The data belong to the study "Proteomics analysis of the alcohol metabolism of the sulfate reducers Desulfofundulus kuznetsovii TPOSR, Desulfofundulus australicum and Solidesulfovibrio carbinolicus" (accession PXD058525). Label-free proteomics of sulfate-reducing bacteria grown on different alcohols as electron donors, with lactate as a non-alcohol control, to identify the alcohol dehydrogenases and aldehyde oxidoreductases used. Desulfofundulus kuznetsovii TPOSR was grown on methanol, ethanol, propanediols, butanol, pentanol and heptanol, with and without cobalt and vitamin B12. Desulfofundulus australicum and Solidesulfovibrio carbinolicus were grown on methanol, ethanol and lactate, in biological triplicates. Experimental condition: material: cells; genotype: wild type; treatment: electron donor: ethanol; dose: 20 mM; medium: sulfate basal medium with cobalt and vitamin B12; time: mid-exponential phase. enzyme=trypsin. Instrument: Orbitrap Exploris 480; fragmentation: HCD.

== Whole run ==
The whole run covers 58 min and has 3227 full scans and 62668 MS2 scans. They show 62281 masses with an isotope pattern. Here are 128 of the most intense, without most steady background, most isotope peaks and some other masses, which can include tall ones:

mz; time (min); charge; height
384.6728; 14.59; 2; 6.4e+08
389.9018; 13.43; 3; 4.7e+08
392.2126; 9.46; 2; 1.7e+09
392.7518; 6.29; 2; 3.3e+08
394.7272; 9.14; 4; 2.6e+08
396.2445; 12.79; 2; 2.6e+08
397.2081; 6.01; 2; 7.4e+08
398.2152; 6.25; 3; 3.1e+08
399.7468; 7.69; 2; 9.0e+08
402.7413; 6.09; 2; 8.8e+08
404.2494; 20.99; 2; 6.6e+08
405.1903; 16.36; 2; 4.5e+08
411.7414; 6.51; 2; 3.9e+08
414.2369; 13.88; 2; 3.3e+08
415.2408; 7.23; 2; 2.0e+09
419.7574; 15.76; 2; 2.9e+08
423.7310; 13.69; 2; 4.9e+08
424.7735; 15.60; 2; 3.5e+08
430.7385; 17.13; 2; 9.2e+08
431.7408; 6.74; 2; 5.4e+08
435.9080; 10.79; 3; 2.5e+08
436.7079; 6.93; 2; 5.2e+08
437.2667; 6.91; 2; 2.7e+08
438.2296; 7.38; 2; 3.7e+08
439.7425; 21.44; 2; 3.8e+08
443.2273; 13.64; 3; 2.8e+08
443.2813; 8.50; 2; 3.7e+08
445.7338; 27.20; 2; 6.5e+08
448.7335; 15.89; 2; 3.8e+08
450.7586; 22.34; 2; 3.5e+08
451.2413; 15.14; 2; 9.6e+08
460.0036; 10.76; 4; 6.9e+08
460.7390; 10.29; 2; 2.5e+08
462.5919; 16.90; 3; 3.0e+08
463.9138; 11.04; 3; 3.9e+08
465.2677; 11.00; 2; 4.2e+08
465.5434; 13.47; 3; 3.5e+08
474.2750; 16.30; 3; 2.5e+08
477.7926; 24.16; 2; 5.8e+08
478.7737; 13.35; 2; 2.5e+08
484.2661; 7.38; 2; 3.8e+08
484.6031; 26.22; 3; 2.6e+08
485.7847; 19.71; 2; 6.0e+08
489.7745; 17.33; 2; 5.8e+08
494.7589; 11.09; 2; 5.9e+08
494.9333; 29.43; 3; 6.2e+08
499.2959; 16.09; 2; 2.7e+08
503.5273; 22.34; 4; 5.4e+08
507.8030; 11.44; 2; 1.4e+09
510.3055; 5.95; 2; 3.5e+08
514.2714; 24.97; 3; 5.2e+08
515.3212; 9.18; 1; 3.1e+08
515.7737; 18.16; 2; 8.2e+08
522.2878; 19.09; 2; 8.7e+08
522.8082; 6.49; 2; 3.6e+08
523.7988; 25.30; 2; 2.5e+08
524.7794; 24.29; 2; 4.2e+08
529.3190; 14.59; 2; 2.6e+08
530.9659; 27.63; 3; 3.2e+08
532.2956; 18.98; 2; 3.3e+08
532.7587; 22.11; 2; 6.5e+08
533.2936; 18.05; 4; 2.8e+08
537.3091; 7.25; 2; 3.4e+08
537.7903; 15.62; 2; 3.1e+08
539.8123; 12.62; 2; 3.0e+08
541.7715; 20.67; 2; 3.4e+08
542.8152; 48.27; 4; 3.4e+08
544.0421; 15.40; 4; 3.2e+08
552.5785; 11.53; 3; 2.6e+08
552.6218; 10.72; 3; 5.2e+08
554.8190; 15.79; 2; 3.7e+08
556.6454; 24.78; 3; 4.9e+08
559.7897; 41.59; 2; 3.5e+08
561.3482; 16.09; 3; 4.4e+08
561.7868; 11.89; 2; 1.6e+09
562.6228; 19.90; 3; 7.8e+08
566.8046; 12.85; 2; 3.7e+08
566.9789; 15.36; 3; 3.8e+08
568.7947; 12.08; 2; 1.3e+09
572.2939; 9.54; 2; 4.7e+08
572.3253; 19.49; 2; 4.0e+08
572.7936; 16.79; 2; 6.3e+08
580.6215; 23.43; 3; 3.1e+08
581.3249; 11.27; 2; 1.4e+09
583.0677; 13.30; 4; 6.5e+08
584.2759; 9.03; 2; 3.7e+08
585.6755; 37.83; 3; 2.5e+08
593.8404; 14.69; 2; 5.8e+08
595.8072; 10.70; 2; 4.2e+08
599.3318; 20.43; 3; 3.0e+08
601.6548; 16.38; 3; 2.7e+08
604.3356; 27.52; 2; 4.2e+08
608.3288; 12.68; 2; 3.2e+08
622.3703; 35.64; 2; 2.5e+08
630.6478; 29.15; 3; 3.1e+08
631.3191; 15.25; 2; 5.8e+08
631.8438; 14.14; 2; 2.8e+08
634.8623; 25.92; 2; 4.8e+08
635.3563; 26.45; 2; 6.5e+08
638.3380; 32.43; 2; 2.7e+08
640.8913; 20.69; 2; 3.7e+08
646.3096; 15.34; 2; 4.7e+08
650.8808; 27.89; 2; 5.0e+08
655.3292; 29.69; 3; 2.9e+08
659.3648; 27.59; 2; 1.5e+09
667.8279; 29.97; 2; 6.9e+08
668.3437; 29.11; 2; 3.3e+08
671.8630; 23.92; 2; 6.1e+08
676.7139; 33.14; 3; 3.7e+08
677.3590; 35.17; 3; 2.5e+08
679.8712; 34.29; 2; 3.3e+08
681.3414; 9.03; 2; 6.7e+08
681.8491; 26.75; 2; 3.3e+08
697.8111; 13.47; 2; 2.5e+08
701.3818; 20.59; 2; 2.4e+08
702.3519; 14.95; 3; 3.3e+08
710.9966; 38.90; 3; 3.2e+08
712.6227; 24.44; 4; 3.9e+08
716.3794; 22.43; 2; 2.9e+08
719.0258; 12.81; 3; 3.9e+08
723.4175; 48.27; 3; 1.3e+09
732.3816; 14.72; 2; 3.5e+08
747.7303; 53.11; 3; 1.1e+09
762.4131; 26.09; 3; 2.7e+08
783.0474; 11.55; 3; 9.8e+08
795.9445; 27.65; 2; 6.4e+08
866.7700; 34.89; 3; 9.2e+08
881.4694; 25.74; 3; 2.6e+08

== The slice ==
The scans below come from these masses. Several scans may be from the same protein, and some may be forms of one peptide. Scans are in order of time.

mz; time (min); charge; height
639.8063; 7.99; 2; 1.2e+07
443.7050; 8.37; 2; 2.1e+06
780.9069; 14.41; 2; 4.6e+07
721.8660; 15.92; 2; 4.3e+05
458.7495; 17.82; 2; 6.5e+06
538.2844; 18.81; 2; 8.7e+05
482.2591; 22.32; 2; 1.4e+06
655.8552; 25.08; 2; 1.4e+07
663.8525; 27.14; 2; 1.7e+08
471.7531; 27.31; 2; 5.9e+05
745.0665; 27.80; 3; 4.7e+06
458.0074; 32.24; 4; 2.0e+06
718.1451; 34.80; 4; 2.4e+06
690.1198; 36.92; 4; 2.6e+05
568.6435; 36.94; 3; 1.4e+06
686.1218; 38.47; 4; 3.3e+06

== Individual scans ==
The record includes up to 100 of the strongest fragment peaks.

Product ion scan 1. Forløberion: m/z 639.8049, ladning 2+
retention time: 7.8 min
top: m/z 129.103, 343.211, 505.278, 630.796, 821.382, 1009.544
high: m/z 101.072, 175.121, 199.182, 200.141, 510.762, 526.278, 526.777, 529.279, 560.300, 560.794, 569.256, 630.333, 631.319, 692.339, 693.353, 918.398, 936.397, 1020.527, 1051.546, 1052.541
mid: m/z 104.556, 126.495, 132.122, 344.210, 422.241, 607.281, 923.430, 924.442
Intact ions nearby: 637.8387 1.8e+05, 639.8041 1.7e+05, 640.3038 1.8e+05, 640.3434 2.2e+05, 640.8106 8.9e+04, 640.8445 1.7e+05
Fragment assignments: 175.121 (y1) | 343.211 (y3) | 529.279 (y5) | 692.339 (y6) | 1020.527 (y9) | 510.762 (y9^2+) | 821.382 (b7) | 936.397 (b8) | 569.256 (b5-H2O) | 918.398 (b8-H2O) | 630.796 (parent-H2O^2+)
Shortlist:
* EEAKEYADPAR (0.99)
From: Chaperone protein HtpG (htpG, A0A4P6HHB8, Solidesulfovibrio carbinolicus)

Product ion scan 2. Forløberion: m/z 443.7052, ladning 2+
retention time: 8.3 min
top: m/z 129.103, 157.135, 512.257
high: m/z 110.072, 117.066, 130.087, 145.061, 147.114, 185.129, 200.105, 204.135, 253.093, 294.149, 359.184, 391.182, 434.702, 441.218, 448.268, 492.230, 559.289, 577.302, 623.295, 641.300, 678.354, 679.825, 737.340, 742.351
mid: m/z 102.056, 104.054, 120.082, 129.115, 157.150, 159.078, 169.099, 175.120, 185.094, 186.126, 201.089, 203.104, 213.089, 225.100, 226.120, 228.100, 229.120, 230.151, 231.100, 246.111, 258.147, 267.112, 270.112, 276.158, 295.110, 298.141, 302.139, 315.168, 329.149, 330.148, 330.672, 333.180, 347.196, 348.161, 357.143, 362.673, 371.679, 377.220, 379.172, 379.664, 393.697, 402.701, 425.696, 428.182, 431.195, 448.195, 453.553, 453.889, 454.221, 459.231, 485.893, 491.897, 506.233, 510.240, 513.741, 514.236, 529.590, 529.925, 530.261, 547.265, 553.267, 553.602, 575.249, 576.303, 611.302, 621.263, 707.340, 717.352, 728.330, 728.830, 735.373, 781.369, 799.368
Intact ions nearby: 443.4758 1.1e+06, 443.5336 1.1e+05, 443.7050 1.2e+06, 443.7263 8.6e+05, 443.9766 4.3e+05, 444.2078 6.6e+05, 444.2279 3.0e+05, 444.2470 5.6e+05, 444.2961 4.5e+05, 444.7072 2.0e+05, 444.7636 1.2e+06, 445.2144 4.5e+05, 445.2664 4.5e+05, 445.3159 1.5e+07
Fragment assignments: 147.114 (y1) | 294.149 (y2) | 441.218 (y3) | 512.257 (y4) | 641.300 (y5) | 742.351 (y6) | 371.679 (y6^2+) | 799.368 (y7) | 145.061 (b2) | 246.111 (b3) | 129.103 (y1-H2O) | 130.087 (y1-NH3) | 230.151 (y2-CH4SO) | 377.220 (y3-CH4SO) | 577.302 (y5-CH4SO) | 623.295 (y5-H2O) | 678.354 (y6-CH4SO) | 362.673 (y6-H2O^2+) | 735.373 (y7-CH4SO) | 781.369 (y7-H2O) | 391.182 (y7-H2O^2+) | 228.100 (b3-H2O) | 357.143 (b4-H2O) | 428.182 (b5-H2O) | 575.249 (b6-H2O) | 117.066 (a2) | 434.702 (parent-H2O^2+) | 302.139 (internal TEA) | 102.056 (Imm-E) | 104.054 (Imm-M) | 120.082 (Imm-F)
Shortlist:
* SGTEAFM[Oxidation]K (0.99)
From: Chaperone protein HtpG (htpG, A0A4P6HHB8, Solidesulfovibrio carbinolicus)

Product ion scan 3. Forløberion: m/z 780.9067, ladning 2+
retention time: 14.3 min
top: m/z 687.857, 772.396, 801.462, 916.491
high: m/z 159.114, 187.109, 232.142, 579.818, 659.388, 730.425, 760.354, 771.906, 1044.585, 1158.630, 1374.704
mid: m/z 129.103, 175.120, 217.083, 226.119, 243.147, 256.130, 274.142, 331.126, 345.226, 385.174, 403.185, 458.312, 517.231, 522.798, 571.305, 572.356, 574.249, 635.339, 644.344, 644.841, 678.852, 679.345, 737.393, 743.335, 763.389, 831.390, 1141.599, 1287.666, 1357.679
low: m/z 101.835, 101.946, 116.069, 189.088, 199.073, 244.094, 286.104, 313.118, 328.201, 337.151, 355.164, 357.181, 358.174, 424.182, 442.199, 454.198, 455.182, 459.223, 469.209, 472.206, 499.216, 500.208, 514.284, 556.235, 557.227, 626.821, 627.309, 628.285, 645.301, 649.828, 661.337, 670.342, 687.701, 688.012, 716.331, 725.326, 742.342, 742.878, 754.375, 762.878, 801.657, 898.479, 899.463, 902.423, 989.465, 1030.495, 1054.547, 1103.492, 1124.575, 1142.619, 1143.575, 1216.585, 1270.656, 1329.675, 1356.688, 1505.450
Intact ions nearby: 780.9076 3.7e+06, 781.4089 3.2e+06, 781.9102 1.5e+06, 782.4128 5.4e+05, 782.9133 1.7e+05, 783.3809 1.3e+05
Fragment assignments: 175.120 (y1) | 232.142 (y2) | 345.226 (y3) | 458.312 (y4) | 572.356 (y5) | 659.388 (y6) | 730.425 (y7) | 801.462 (y8) | 916.491 (y9) | 1044.585 (y10) | 522.798 (y10^2+) | 1158.630 (y11) | 579.818 (y11^2+) | 1287.666 (y12) | 644.344 (y12^2+) | 1374.704 (y13) | 687.857 (y13^2+) | 737.393 (y14^2+) | 187.109 (b2) | 274.142 (b3) | 403.185 (b4) | 517.231 (b5) | 760.354 (b7) | 831.390 (b8) | 902.423 (b9) | 989.465 (b10) | 1216.585 (b12) | 1329.675 (b13) | 328.201 (y3-NH3) | 898.479 (y9-H2O) | 899.463 (y9-NH3) | 514.284 (y10-NH3^2+) | 1141.599 (y11-NH3) | 571.305 (y11-NH3^2+) | 1270.656 (y12-NH3) | 635.339 (y12-H2O^2+) | 1356.688 (y13-H2O) | 1357.679 (y13-NH3) | 678.852 (y13-H2O^2+) | 679.345 (y13-NH3^2+) | 256.130 (b3-H2O) | 385.174 (b4-H2O) | 499.216 (b5-H2O) | 627.309 (b6-H2O) | 742.342 (b7-H2O) | 159.114 (a2) | 771.906 (parent-H2O^2+) | 772.396 (parent-NH3^2+) | 189.088 (internal SE-CO) | 199.073 (internal SE-H2O) | 217.083 (internal SE) | 243.147 (internal NK) | 244.094 (internal EN) | 313.118 (internal SEN-H2O) | 331.126 (internal SEN) | 358.174 (internal NKD) | 459.223 (internal SENK) | 644.841 (y12^2+ 13C)
Shortlist:
* SVSENKDAASNLIGR (0.99)
From: Chaperone protein HtpG (htpG, A0A4P6HHB8, Solidesulfovibrio carbinolicus)

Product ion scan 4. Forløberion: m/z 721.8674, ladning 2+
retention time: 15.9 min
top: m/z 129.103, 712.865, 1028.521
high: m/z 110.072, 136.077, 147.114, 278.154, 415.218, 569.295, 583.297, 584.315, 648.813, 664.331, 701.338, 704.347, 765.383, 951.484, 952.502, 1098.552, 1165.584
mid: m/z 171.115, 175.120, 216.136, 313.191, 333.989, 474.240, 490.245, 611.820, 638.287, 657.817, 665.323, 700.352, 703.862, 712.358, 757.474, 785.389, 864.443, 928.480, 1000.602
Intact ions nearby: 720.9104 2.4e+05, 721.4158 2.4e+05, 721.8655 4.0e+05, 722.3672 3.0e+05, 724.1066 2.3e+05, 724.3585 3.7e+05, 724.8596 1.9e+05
Fragment assignments: 147.114 (y1) | 664.331 (y5) | 765.383 (y6) | 864.443 (y7) | 951.484 (y8) | 1098.552 (y9) | 648.813 (b11^2+) | 129.103 (y1-H2O) | 474.240 (b4-H2O) | 712.865 (parent-H2O^2+) | 136.077 (Imm-Y)
Shortlist:
* ESKFSVTPEQYK (0.98)
From: Chaperone protein HtpG (htpG, A0A4P6HHB8, Solidesulfovibrio carbinolicus)

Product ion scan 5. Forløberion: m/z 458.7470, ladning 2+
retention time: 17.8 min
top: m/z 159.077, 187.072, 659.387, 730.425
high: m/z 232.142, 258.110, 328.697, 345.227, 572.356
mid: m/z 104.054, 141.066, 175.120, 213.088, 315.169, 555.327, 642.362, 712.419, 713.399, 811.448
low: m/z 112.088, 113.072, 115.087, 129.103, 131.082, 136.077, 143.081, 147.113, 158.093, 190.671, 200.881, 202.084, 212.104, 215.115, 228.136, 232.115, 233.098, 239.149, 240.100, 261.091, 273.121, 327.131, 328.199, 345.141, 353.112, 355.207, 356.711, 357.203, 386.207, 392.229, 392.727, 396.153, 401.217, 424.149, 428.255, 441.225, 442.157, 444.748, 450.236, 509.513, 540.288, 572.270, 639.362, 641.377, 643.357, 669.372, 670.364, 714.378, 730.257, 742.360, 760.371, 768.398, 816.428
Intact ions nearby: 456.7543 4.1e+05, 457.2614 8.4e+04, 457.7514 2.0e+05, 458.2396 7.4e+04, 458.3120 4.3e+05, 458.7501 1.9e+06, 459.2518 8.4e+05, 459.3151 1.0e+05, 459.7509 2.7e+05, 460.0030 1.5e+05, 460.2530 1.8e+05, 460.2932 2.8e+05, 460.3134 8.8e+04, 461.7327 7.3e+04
Against scan 3, the neutral mass is about 644.32 Da lighter. The peaks in common include that scan's y1, y2, y3, y5, y6 and y7. Shifted by that mass: that scan's b8 to 187.072 (b2 here), b9 to 258.110 (b3 here), b10 to 345.141 (b4 here), b12 to 572.270 (b6 here).
Fragment assignments: 175.120 (y1) | 232.142 (y2) | 345.227 (y3) | 572.356 (y5) | 659.387 (y6) | 730.425 (y7) | 187.072 (b2) | 258.110 (b3) | 345.141 (b4) | 572.270 (b6) | 158.093 (y1-NH3) | 215.115 (y2-NH3) | 328.199 (y3-NH3) | 555.327 (y5-NH3) | 641.377 (y6-H2O) | 642.362 (y6-NH3) | 712.419 (y7-H2O) | 713.399 (y7-NH3) | 356.711 (y7-H2O^2+) | 357.203 (y7-NH3^2+) | 392.229 (y8-H2O^2+) | 240.100 (b3-H2O) | 327.131 (b4-H2O) | 442.157 (b5-NH3) | 159.077 (a2) | 450.236 (parent-NH3^2+) | 115.087 (internal AA-CO) | 143.081 (internal AA) | 202.084 (internal SN) | 228.136 (internal NL) | 273.121 (internal ASN) | 315.169 (internal SNL) | 386.207 (internal ASNL) | 428.255 (internal SNLI) | 112.088 (Imm-R-NH3)
Shortlist:
* DAASNLIGR (0.99)
From: Chaperone protein HtpG (htpG, A0A4P6HHB8, Solidesulfovibrio carbinolicus)

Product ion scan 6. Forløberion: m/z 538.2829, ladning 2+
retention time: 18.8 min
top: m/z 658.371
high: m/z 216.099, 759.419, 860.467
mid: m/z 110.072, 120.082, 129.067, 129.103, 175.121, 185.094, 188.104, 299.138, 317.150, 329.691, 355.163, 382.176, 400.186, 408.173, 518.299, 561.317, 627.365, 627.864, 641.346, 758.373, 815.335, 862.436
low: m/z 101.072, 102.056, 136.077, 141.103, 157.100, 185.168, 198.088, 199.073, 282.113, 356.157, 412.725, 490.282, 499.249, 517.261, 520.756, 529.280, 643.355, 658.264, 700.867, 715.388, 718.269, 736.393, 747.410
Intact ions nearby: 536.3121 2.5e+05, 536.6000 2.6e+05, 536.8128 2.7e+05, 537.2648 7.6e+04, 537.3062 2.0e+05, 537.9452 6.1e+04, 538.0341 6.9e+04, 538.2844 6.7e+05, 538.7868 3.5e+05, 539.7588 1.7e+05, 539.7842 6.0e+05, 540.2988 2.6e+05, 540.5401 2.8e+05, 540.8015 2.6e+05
Fragment assignments: 175.121 (y1) | 490.282 (y3) | 561.317 (y4) | 658.371 (y5) | 329.691 (y5^2+) | 759.419 (y6) | 860.467 (y7) | 216.099 (b2) | 317.150 (b3) | 641.346 (y5-NH3) | 198.088 (b2-H2O) | 199.073 (b2-NH3) | 299.138 (b3-H2O) | 400.186 (b4-H2O) | 188.104 (a2) | 529.280 (parent-H2O^2+)
Shortlist:
* TNTTPALW[Oxidation]R (0.75)
From: Chaperone protein HtpG (htpG, A0A4P6HHB8, Solidesulfovibrio carbinolicus), if the peptide is right

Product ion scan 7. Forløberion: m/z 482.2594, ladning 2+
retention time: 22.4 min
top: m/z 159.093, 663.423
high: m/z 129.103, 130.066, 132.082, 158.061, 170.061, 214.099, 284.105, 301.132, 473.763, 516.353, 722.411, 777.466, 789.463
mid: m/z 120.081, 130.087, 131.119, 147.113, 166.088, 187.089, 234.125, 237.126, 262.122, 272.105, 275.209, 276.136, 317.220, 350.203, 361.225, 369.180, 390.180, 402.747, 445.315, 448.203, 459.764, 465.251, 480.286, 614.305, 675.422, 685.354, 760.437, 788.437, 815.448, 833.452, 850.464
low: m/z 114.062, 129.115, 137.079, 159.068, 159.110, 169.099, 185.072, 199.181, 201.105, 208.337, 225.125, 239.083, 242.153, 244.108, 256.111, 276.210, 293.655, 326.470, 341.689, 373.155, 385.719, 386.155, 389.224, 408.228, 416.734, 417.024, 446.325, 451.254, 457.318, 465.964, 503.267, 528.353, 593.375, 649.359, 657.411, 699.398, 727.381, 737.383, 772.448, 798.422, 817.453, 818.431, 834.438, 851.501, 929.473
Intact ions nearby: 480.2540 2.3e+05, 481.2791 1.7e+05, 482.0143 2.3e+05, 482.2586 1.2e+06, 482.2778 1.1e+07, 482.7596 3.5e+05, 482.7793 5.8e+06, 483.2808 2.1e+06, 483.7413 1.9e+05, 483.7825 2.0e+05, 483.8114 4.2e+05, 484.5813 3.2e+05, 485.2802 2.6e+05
Fragment assignments: 166.088 (y1) | 237.126 (y2) | 350.203 (y3) | 234.125 (b4^2+) | 614.305 (b5) | 727.381 (b6) | 798.422 (b7) | 699.398 (a6) | 120.081 (Imm-F)
Shortlist:
* KHSNFIAF (0.25)
From: Chaperone protein HtpG (htpG, A0A4P6HHB8, Solidesulfovibrio carbinolicus), if the peptide is right

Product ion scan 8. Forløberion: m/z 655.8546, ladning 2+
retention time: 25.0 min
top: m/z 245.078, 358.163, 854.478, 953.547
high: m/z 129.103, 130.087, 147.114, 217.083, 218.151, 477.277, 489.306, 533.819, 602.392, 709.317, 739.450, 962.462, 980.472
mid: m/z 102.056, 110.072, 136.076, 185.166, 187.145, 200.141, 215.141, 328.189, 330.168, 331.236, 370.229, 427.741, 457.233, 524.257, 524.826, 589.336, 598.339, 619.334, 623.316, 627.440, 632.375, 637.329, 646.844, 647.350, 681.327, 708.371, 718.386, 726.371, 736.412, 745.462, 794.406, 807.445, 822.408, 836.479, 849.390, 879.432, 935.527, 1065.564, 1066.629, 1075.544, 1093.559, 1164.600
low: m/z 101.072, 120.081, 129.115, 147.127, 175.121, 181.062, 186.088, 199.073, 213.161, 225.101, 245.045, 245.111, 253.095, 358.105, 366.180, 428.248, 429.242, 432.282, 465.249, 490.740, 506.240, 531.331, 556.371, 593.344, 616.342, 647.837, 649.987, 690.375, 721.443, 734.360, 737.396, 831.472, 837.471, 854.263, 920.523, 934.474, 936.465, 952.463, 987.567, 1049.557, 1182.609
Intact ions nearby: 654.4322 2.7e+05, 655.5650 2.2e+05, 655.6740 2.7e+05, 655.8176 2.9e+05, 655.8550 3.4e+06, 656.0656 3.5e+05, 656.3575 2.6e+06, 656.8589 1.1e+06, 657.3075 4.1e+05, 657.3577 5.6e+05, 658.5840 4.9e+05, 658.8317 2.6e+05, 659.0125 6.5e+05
Fragment assignments: 147.114 (y1) | 218.151 (y2) | 331.236 (y3) | 432.282 (y4) | 489.306 (y5) | 602.392 (y6) | 739.450 (y7) | 370.229 (y7^2+) | 854.478 (y8) | 427.741 (y8^2+) | 953.547 (y9) | 477.277 (y9^2+) | 1066.629 (y10) | 533.819 (y10^2+) | 598.339 (y11^2+) | 245.078 (b2) | 358.163 (b3) | 457.233 (b4) | 709.317 (b6) | 822.408 (b7) | 879.432 (b8) | 980.472 (b9) | 490.740 (b9^2+) | 1093.559 (b10) | 1164.600 (b11) | 129.103 (y1-H2O) | 130.087 (y1-NH3) | 200.141 (y2-H2O) | 721.443 (y7-H2O) | 935.527 (y9-H2O) | 589.336 (y11-H2O^2+) | 962.462 (b9-H2O) | 1075.544 (b10-H2O) | 217.083 (a2) | 330.168 (a3) | 681.327 (a6) | 794.406 (a7) | 1065.564 (a10) | 646.844 (parent-H2O^2+) | 185.166 (internal LV-CO) | 187.145 (internal TI-CO) | 213.161 (internal LV) | 215.141 (internal TI) | 225.101 (internal DH-CO) | 253.095 (internal DH) | 328.189 (internal LVD) | 366.180 (internal DHL) | 465.249 (internal LVDH) | 102.056 (Imm-E) | 110.072 (Imm-H) | 647.350 (parent-H2O^2+ 13C)
Shortlist:
* DELVDHLGTIAK (0.99)
From: Chaperone protein HtpG (htpG, A0A4P6HHB8, Solidesulfovibrio carbinolicus)

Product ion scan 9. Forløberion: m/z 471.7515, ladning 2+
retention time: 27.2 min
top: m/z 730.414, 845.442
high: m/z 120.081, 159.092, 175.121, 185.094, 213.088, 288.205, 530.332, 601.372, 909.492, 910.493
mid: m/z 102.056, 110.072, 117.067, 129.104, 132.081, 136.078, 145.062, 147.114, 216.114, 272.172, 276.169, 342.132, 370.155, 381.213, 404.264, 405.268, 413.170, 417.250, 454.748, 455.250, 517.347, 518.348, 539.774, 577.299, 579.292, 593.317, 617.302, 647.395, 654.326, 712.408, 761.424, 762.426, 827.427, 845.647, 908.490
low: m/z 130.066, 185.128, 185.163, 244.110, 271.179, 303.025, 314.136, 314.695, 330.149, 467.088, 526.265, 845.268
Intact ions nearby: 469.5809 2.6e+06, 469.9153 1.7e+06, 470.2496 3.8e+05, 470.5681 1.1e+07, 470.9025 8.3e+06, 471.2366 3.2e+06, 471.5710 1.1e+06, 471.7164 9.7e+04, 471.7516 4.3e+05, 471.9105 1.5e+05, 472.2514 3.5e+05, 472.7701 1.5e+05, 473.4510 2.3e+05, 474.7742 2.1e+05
Fragment assignments: 175.121 (y1) | 288.205 (y2) | 417.250 (y3) | 530.332 (y4) | 601.372 (y5) | 730.414 (y6) | 845.442 (y7) | 213.088 (b2) | 342.132 (b3) | 413.170 (b4) | 271.179 (y2-NH3) | 712.408 (y6-H2O) | 827.427 (y7-H2O) | 185.094 (a2) | 314.136 (a3) | 185.128 (internal AL) | 102.056 (Imm-E)
Shortlist:
* PDEALEIR (0.99)
From: Chaperone protein HtpG (htpG, A0A4P6HHB8, Solidesulfovibrio carbinolicus)

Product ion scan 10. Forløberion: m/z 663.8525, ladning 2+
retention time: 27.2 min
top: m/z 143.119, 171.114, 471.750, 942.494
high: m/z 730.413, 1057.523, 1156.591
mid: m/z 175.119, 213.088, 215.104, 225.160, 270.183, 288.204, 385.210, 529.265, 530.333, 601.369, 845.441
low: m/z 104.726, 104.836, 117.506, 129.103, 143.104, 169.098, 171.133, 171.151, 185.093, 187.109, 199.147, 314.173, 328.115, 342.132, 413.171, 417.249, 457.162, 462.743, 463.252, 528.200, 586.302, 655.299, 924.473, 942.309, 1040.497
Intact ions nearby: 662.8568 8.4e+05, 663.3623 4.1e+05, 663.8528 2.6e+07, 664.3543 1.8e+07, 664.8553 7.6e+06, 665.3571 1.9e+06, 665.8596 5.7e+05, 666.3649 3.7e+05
Compared with scan 9, the neutral mass is about 384.20 Da heavier. The peaks in common include that scan's y1, y2, y3, y4, y5, y6 and y7.
Fragment assignments: 175.119 (y1) | 288.204 (y2) | 417.249 (y3) | 530.333 (y4) | 601.369 (y5) | 730.413 (y6) | 845.441 (y7) | 942.494 (y8) | 471.750 (y8^2+) | 1057.523 (y9) | 529.265 (y9^2+) | 1156.591 (y10) | 171.114 (b2) | 270.183 (b3) | 385.210 (b4) | 462.743 (y8-H2O^2+) | 1040.497 (y9-NH3) | 143.119 (a2) | 171.151 (internal VV-CO) | 185.093 (internal DP-CO) | 187.109 (internal VD-CO) | 199.147 (internal VV) | 213.088 (internal DP) | 215.104 (internal VD) | 314.173 (internal VVD) | 328.115 (internal DPD) | 342.132 (internal PDE) | 413.171 (internal PDEA) | 457.162 (internal DPDE) | 655.299 (internal PDEALE)
Shortlist:
* AVVDPDEALEIR (0.99)
From: Chaperone protein HtpG (htpG, A0A4P6HHB8, Solidesulfovibrio carbinolicus)

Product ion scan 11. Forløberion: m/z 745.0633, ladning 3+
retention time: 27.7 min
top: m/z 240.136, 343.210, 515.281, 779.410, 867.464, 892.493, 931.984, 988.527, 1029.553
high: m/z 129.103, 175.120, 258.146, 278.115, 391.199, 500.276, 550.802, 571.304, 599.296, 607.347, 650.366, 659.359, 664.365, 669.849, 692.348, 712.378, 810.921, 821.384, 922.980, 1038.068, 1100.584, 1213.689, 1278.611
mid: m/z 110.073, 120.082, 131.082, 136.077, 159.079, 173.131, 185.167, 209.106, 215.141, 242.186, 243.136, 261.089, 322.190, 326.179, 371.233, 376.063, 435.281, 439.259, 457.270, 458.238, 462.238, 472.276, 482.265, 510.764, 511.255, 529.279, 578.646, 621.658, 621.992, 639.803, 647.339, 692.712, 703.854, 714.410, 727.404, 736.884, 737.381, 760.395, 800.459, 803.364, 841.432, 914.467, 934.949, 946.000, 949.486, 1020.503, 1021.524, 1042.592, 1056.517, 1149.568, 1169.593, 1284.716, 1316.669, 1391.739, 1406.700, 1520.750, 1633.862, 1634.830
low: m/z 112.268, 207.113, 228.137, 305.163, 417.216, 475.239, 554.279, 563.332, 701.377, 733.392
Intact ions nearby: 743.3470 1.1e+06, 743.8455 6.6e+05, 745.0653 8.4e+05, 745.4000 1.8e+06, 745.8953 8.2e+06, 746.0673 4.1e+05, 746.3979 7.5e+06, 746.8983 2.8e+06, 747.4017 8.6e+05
Against scan 1, the neutral mass is about 954.57 Da heavier. The peaks in common include that scan's y1, y3, y5, y6 and y9^2+.
Fragment assignments: 175.120 (y1) | 343.210 (y3) | 458.238 (y4) | 529.279 (y5) | 692.348 (y6) | 821.384 (y7) | 949.486 (y8) | 475.239 (y8^2+) | 1020.503 (y9) | 510.764 (y9^2+) | 1149.568 (y10) | 1278.611 (y11) | 639.803 (y11^2+) | 1406.700 (y12) | 703.854 (y12^2+) | 760.395 (y13^2+) | 810.921 (y14^2+) | 867.464 (y15^2+) | 931.984 (y16^2+) | 988.527 (y17^2+) | 659.359 (y17^3+) | 1038.068 (y18^2+) | 159.079 (b2) | 258.146 (b3) | 371.233 (b4) | 500.276 (b5) | 714.410 (b7) | 1213.689 (b11) | 607.347 (b11^2+) | 1284.716 (b12) | 946.000 (b17^2+) | 326.179 (y3-NH3) | 511.255 (y5-H2O) | 803.364 (y7-H2O) | 922.980 (y16-H2O^2+) | 1029.553 (y18-NH3^2+) | 240.136 (b3-H2O) | 482.265 (b5-H2O) | 1021.524 (b19-NH3^2+) | 131.082 (a2) | 215.141 (internal IT) | 242.186 (internal LK) | 243.136 (internal IE) | 457.270 (internal IEIT) | 136.077 (Imm-Y)
Shortlist:
* GTVIEITLKEEAKEYADPAR (0.99)
From: Chaperone protein HtpG (htpG, A0A4P6HHB8, Solidesulfovibrio carbinolicus)
Probable co-eluting peptide: YNLAHIESGAIFR (2+), giving 278.115 (b2) | 322.190 (y2) | 391.199 (b3) | 462.238 (b4) | 563.332 (y5) | 599.296 (b5) | 650.366 (y6) | 779.410 (y7) | 841.432 (b7) | 892.493 (y8) | 1056.517 (b10) | 1316.669 (b12)

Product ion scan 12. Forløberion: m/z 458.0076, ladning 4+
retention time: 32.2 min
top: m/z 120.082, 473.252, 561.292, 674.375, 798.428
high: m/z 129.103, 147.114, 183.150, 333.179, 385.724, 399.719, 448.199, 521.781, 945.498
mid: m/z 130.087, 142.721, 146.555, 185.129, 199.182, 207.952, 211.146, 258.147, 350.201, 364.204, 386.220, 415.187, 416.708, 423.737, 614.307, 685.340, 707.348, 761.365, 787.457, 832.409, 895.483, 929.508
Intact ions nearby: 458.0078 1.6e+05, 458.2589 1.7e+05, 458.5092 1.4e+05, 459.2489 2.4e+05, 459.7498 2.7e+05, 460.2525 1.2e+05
Fragment assignments: 147.114 (y1) | 333.179 (y3) | 561.292 (y5) | 674.375 (y6) | 787.457 (y7) | 614.307 (b5) | 364.204 (b6^2+) | 798.428 (b7) | 399.719 (b7^2+) | 945.498 (b8) | 473.252 (b8^2+) | 521.781 (b9^2+) | 129.103 (y1-H2O) | 130.087 (y1-NH3) | 258.147 (y2-H2O) | 385.724 (y7-NH3^2+) | 183.150 (internal PI-CO) | 185.129 (internal IA) | 211.146 (internal PI) | 415.187 (internal LDGE) | 120.082 (Imm-F)
Shortlist:
* KHSNFIAFPILLDGEK (0.99)
From: Chaperone protein HtpG (htpG, A0A4P6HHB8, Solidesulfovibrio carbinolicus)

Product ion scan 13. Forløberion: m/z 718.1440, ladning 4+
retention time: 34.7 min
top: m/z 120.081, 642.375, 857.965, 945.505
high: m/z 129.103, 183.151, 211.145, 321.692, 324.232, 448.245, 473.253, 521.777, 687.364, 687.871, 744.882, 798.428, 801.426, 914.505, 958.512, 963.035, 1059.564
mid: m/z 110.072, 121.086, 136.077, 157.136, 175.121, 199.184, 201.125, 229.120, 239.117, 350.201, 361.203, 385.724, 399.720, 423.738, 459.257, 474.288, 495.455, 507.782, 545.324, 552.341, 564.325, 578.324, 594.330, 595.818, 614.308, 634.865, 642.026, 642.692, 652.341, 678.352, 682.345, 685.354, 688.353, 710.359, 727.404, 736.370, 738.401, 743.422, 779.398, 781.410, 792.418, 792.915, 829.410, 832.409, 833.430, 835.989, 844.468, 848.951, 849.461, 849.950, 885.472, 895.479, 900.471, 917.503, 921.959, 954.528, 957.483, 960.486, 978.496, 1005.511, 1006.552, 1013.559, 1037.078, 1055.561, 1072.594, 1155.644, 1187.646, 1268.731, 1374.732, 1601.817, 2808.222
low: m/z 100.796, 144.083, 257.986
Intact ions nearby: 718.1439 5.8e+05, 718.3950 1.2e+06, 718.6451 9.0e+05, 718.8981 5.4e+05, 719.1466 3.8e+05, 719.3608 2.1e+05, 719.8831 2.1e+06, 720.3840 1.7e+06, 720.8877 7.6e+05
Against scan 12, the neutral mass is about 1040.55 Da heavier. The peaks in common include scan 12's b5, b7, b7^2+, b8, b8^2+ and b9^2+. Shifted by that mass: that scan's y1 to 1187.646 (y10 here), y5 to 1601.817 (y14 here).
Fragment assignments: 175.121 (y1) | 361.203 (y2) | 474.288 (y3) | 545.324 (y4) | 642.375 (y5) | 321.692 (y5^2+) | 743.422 (y6) | 844.468 (y7) | 958.512 (y8) | 1059.564 (y9) | 1187.646 (y10) | 594.330 (y10^2+) | 687.364 (y12^2+) | 744.882 (y13^2+) | 1601.817 (y14) | 801.426 (y14^2+) | 857.965 (y15^2+) | 914.505 (y16^2+) | 963.035 (y17^2+) | 614.308 (b5) | 727.404 (b6) | 798.428 (b7) | 399.720 (b7^2+) | 945.505 (b8) | 473.253 (b8^2+) | 521.777 (b9^2+) | 1155.644 (b10) | 578.324 (b10^2+) | 1268.731 (b11) | 634.865 (b11^2+) | 1013.559 (b18^2+) | 678.352 (y12-H2O^2+) | 736.370 (y13-NH3^2+) | 792.418 (y14-H2O^2+) | 792.915 (y14-NH3^2+) | 848.951 (y15-H2O^2+) | 849.461 (y15-NH3^2+) | 954.528 (y17-NH3^2+) | 710.359 (b6-NH3) | 781.410 (b7-NH3) | 833.430 (b15-NH3^2+) | 1055.561 (b19-NH3^2+) | 917.503 (a8) | 183.151 (internal PI-CO) | 201.125 (internal LD-CO) | 211.145 (internal PI) | 229.120 (internal LD) | 324.232 (internal PIL) | 552.341 (internal PILLD) | 110.072 (Imm-H) | 120.081 (Imm-F) | 121.086 (Imm-F 13C) | 687.871 (y12^2+ 13C)
Shortlist:
* KHSNFIAFPILLDGEKTNTTPALWR (0.99)
From: Chaperone protein HtpG (htpG, A0A4P6HHB8, Solidesulfovibrio carbinolicus)

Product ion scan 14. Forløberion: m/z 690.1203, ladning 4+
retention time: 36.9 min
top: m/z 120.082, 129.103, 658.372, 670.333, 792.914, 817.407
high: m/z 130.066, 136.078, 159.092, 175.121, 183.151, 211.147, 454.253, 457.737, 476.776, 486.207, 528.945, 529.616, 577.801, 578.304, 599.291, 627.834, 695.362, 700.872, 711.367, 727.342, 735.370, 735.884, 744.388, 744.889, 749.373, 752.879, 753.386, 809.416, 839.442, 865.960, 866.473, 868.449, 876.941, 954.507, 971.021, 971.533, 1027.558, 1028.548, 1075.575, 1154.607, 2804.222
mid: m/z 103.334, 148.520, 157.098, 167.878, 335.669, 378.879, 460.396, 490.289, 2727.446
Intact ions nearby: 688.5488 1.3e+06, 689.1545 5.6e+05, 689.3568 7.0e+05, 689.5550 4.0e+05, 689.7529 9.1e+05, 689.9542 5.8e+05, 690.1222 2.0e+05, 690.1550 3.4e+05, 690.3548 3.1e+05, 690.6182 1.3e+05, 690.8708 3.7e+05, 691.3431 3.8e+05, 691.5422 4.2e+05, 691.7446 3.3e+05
Fragment assignments: 175.121 (y1) | 658.372 (y5) | 695.362 (y12^2+) | 752.879 (y13^2+) | 809.416 (y14^2+) | 865.960 (y15^2+) | 971.021 (y17^2+) | 486.207 (b4) | 599.291 (b5) | 670.333 (b6) | 335.669 (b6^2+) | 817.407 (b7) | 457.737 (b8^2+) | 120.082 (Imm-F) | 159.092 (Imm-W) | 753.386 (y13^2+ 13C)
Shortlist:
* HSNFIAFPILLDGEKTNTTPALW[Oxidation]R (0.35)
From: Chaperone protein HtpG (htpG, A0A4P6HHB8, Solidesulfovibrio carbinolicus), if the peptide is right

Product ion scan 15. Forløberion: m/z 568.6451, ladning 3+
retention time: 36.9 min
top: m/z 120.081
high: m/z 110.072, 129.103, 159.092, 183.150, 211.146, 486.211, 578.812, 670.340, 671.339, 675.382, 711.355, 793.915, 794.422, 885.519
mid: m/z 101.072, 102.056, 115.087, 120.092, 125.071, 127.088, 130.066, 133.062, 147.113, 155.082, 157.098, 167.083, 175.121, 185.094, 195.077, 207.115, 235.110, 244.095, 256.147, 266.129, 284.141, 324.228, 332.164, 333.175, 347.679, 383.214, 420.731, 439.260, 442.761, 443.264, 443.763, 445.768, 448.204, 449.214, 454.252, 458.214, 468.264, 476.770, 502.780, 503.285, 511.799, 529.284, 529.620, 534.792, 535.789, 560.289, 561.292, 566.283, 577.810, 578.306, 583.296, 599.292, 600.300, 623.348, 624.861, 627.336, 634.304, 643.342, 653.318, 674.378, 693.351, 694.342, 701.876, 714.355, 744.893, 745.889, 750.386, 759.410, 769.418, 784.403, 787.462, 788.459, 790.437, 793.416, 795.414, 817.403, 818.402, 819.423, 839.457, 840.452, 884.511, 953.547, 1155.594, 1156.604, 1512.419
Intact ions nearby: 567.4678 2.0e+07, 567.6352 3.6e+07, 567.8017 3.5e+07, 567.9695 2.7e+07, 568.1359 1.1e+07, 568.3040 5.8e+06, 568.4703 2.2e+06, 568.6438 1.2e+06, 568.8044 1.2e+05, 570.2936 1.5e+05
Fragment assignments: 147.113 (y1) | 333.175 (y3) | 448.204 (y4) | 561.292 (y5) | 674.378 (y6) | 787.462 (y7) | 884.511 (y8) | 442.761 (y8^2+) | 486.211 (b4) | 599.292 (b5) | 670.340 (b6) | 817.403 (b7) | 129.103 (y1-H2O) | 130.066 (y2-NH3^2+) | 449.214 (b8-NH3^2+) | 458.214 (a4) | 324.228 (internal PIL) | 102.056 (Imm-E) | 110.072 (Imm-H) | 120.081 (Imm-F) | 443.264 (y8^2+ 13C) | 443.763 (y8^2+ 13C2) | 600.300 (b5 13C) | 671.339 (b6 13C) | 675.382 (y6 13C) | 788.459 (y7 13C) | 818.402 (b7 13C) | 885.519 (y8 13C)
Shortlist:
* HSNFIAFPILLDGEK at M+3 (0.99)
From: Chaperone protein HtpG (htpG, A0A4P6HHB8, Solidesulfovibrio carbinolicus)

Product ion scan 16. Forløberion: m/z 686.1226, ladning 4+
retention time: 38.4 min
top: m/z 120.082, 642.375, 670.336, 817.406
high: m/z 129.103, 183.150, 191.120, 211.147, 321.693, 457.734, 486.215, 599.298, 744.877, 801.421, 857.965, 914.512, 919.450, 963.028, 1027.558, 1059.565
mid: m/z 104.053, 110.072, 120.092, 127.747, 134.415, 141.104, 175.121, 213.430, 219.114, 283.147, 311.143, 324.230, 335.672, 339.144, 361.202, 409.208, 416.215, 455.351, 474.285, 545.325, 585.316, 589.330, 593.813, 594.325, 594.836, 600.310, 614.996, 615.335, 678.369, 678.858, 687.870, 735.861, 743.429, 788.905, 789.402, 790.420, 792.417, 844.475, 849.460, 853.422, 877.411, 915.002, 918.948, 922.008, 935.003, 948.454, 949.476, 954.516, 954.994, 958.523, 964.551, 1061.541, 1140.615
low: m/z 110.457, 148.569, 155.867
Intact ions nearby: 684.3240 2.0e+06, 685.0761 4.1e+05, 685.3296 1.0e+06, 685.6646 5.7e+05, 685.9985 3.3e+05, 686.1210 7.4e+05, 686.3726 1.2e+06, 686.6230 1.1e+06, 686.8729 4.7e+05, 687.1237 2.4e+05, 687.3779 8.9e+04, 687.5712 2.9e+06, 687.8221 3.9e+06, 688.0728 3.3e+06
Compared with scan 13, the neutral mass is about 128.09 Da lighter. Recurring here: scan 13's y8, y9, y10^2+, y13^2+, y14^2+, y15^2+, y16^2+ and y17^2+. Moved by the same mass, divided by the ion's charge: scan 13's b5 to 486.215 (b4 here), b7 to 670.336 (b6 here), b7^2+ to 335.672 (b6^2+ here), b8 to 817.406 (b7 here), b8^2+ to 409.208 (b7^2+ here).
Fragment assignments: 175.121 (y1) | 361.202 (y2) | 474.285 (y3) | 545.325 (y4) | 642.375 (y5) | 321.693 (y5^2+) | 743.429 (y6) | 844.475 (y7) | 958.523 (y8) | 1059.565 (y9) | 594.325 (y10^2+) | 744.877 (y13^2+) | 801.421 (y14^2+) | 857.965 (y15^2+) | 914.512 (y16^2+) | 963.028 (y17^2+) | 339.144 (b3) | 486.215 (b4) | 599.298 (b5) | 670.336 (b6) | 335.672 (b6^2+) | 817.406 (b7) | 409.208 (b7^2+) | 457.734 (b8^2+) | 1140.615 (b10) | 678.369 (y12-H2O^2+) | 678.858 (y12-NH3^2+) | 792.417 (y14-H2O^2+) | 849.460 (y15-NH3^2+) | 954.516 (y17-NH3^2+) | 1027.558 (y18-H2O^2+) | 311.143 (a3) | 183.150 (internal PI-CO) | 191.120 (internal AF-CO) | 211.147 (internal PI) | 219.114 (internal AF) | 324.230 (internal PIL) | 416.215 (internal GEKT) | 110.072 (Imm-H) | 120.082 (Imm-F)
Shortlist:
* HSNFIAFPILLDGEKTNTTPALWR (0.99)
From: Chaperone protein HtpG (htpG, A0A4P6HHB8, Solidesulfovibrio carbinolicus)

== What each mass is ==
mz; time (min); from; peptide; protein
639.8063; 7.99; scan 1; EEAKEYADPAR; htpG
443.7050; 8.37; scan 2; SGTEAFM[Oxidation]K; htpG
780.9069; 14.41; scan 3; SVSENKDAASNLIGR; htpG
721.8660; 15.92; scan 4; ESKFSVTPEQYK; htpG
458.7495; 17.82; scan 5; DAASNLIGR; htpG
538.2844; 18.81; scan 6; TNTTPALW[Oxidation]R (uncertain); htpG, if the peptide is right
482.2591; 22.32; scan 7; KHSNFIAF (only a guess); htpG, if the peptide is right
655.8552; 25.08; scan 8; DELVDHLGTIAK; htpG
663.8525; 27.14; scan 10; AVVDPDEALEIR; htpG
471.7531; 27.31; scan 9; PDEALEIR; htpG
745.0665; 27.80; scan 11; GTVIEITLKEEAKEYADPAR; htpG
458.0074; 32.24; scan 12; KHSNFIAFPILLDGEK; htpG
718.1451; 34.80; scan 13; KHSNFIAFPILLDGEKTNTTPALWR; htpG
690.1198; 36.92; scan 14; HSNFIAFPILLDGEKTNTTPALW[Oxidation]R (only a guess); htpG, if the peptide is right
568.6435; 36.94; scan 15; HSNFIAFPILLDGEK at M+3; htpG
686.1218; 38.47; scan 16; HSNFIAFPILLDGEKTNTTPALWR; htpG

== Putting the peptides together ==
- Scans 1, 2, 3, 4, 5, 8, 9, 10, 11, 12, 13, 15 and 16: 13 peptides of Chaperone protein HtpG (htpG, A0A4P6HHB8, Solidesulfovibrio carbinolicus). These scans cover residues 57-68, 90-124, 175-194 and 201-237 of its 639 residues. Scans 6, 7 and 14 may belong here too.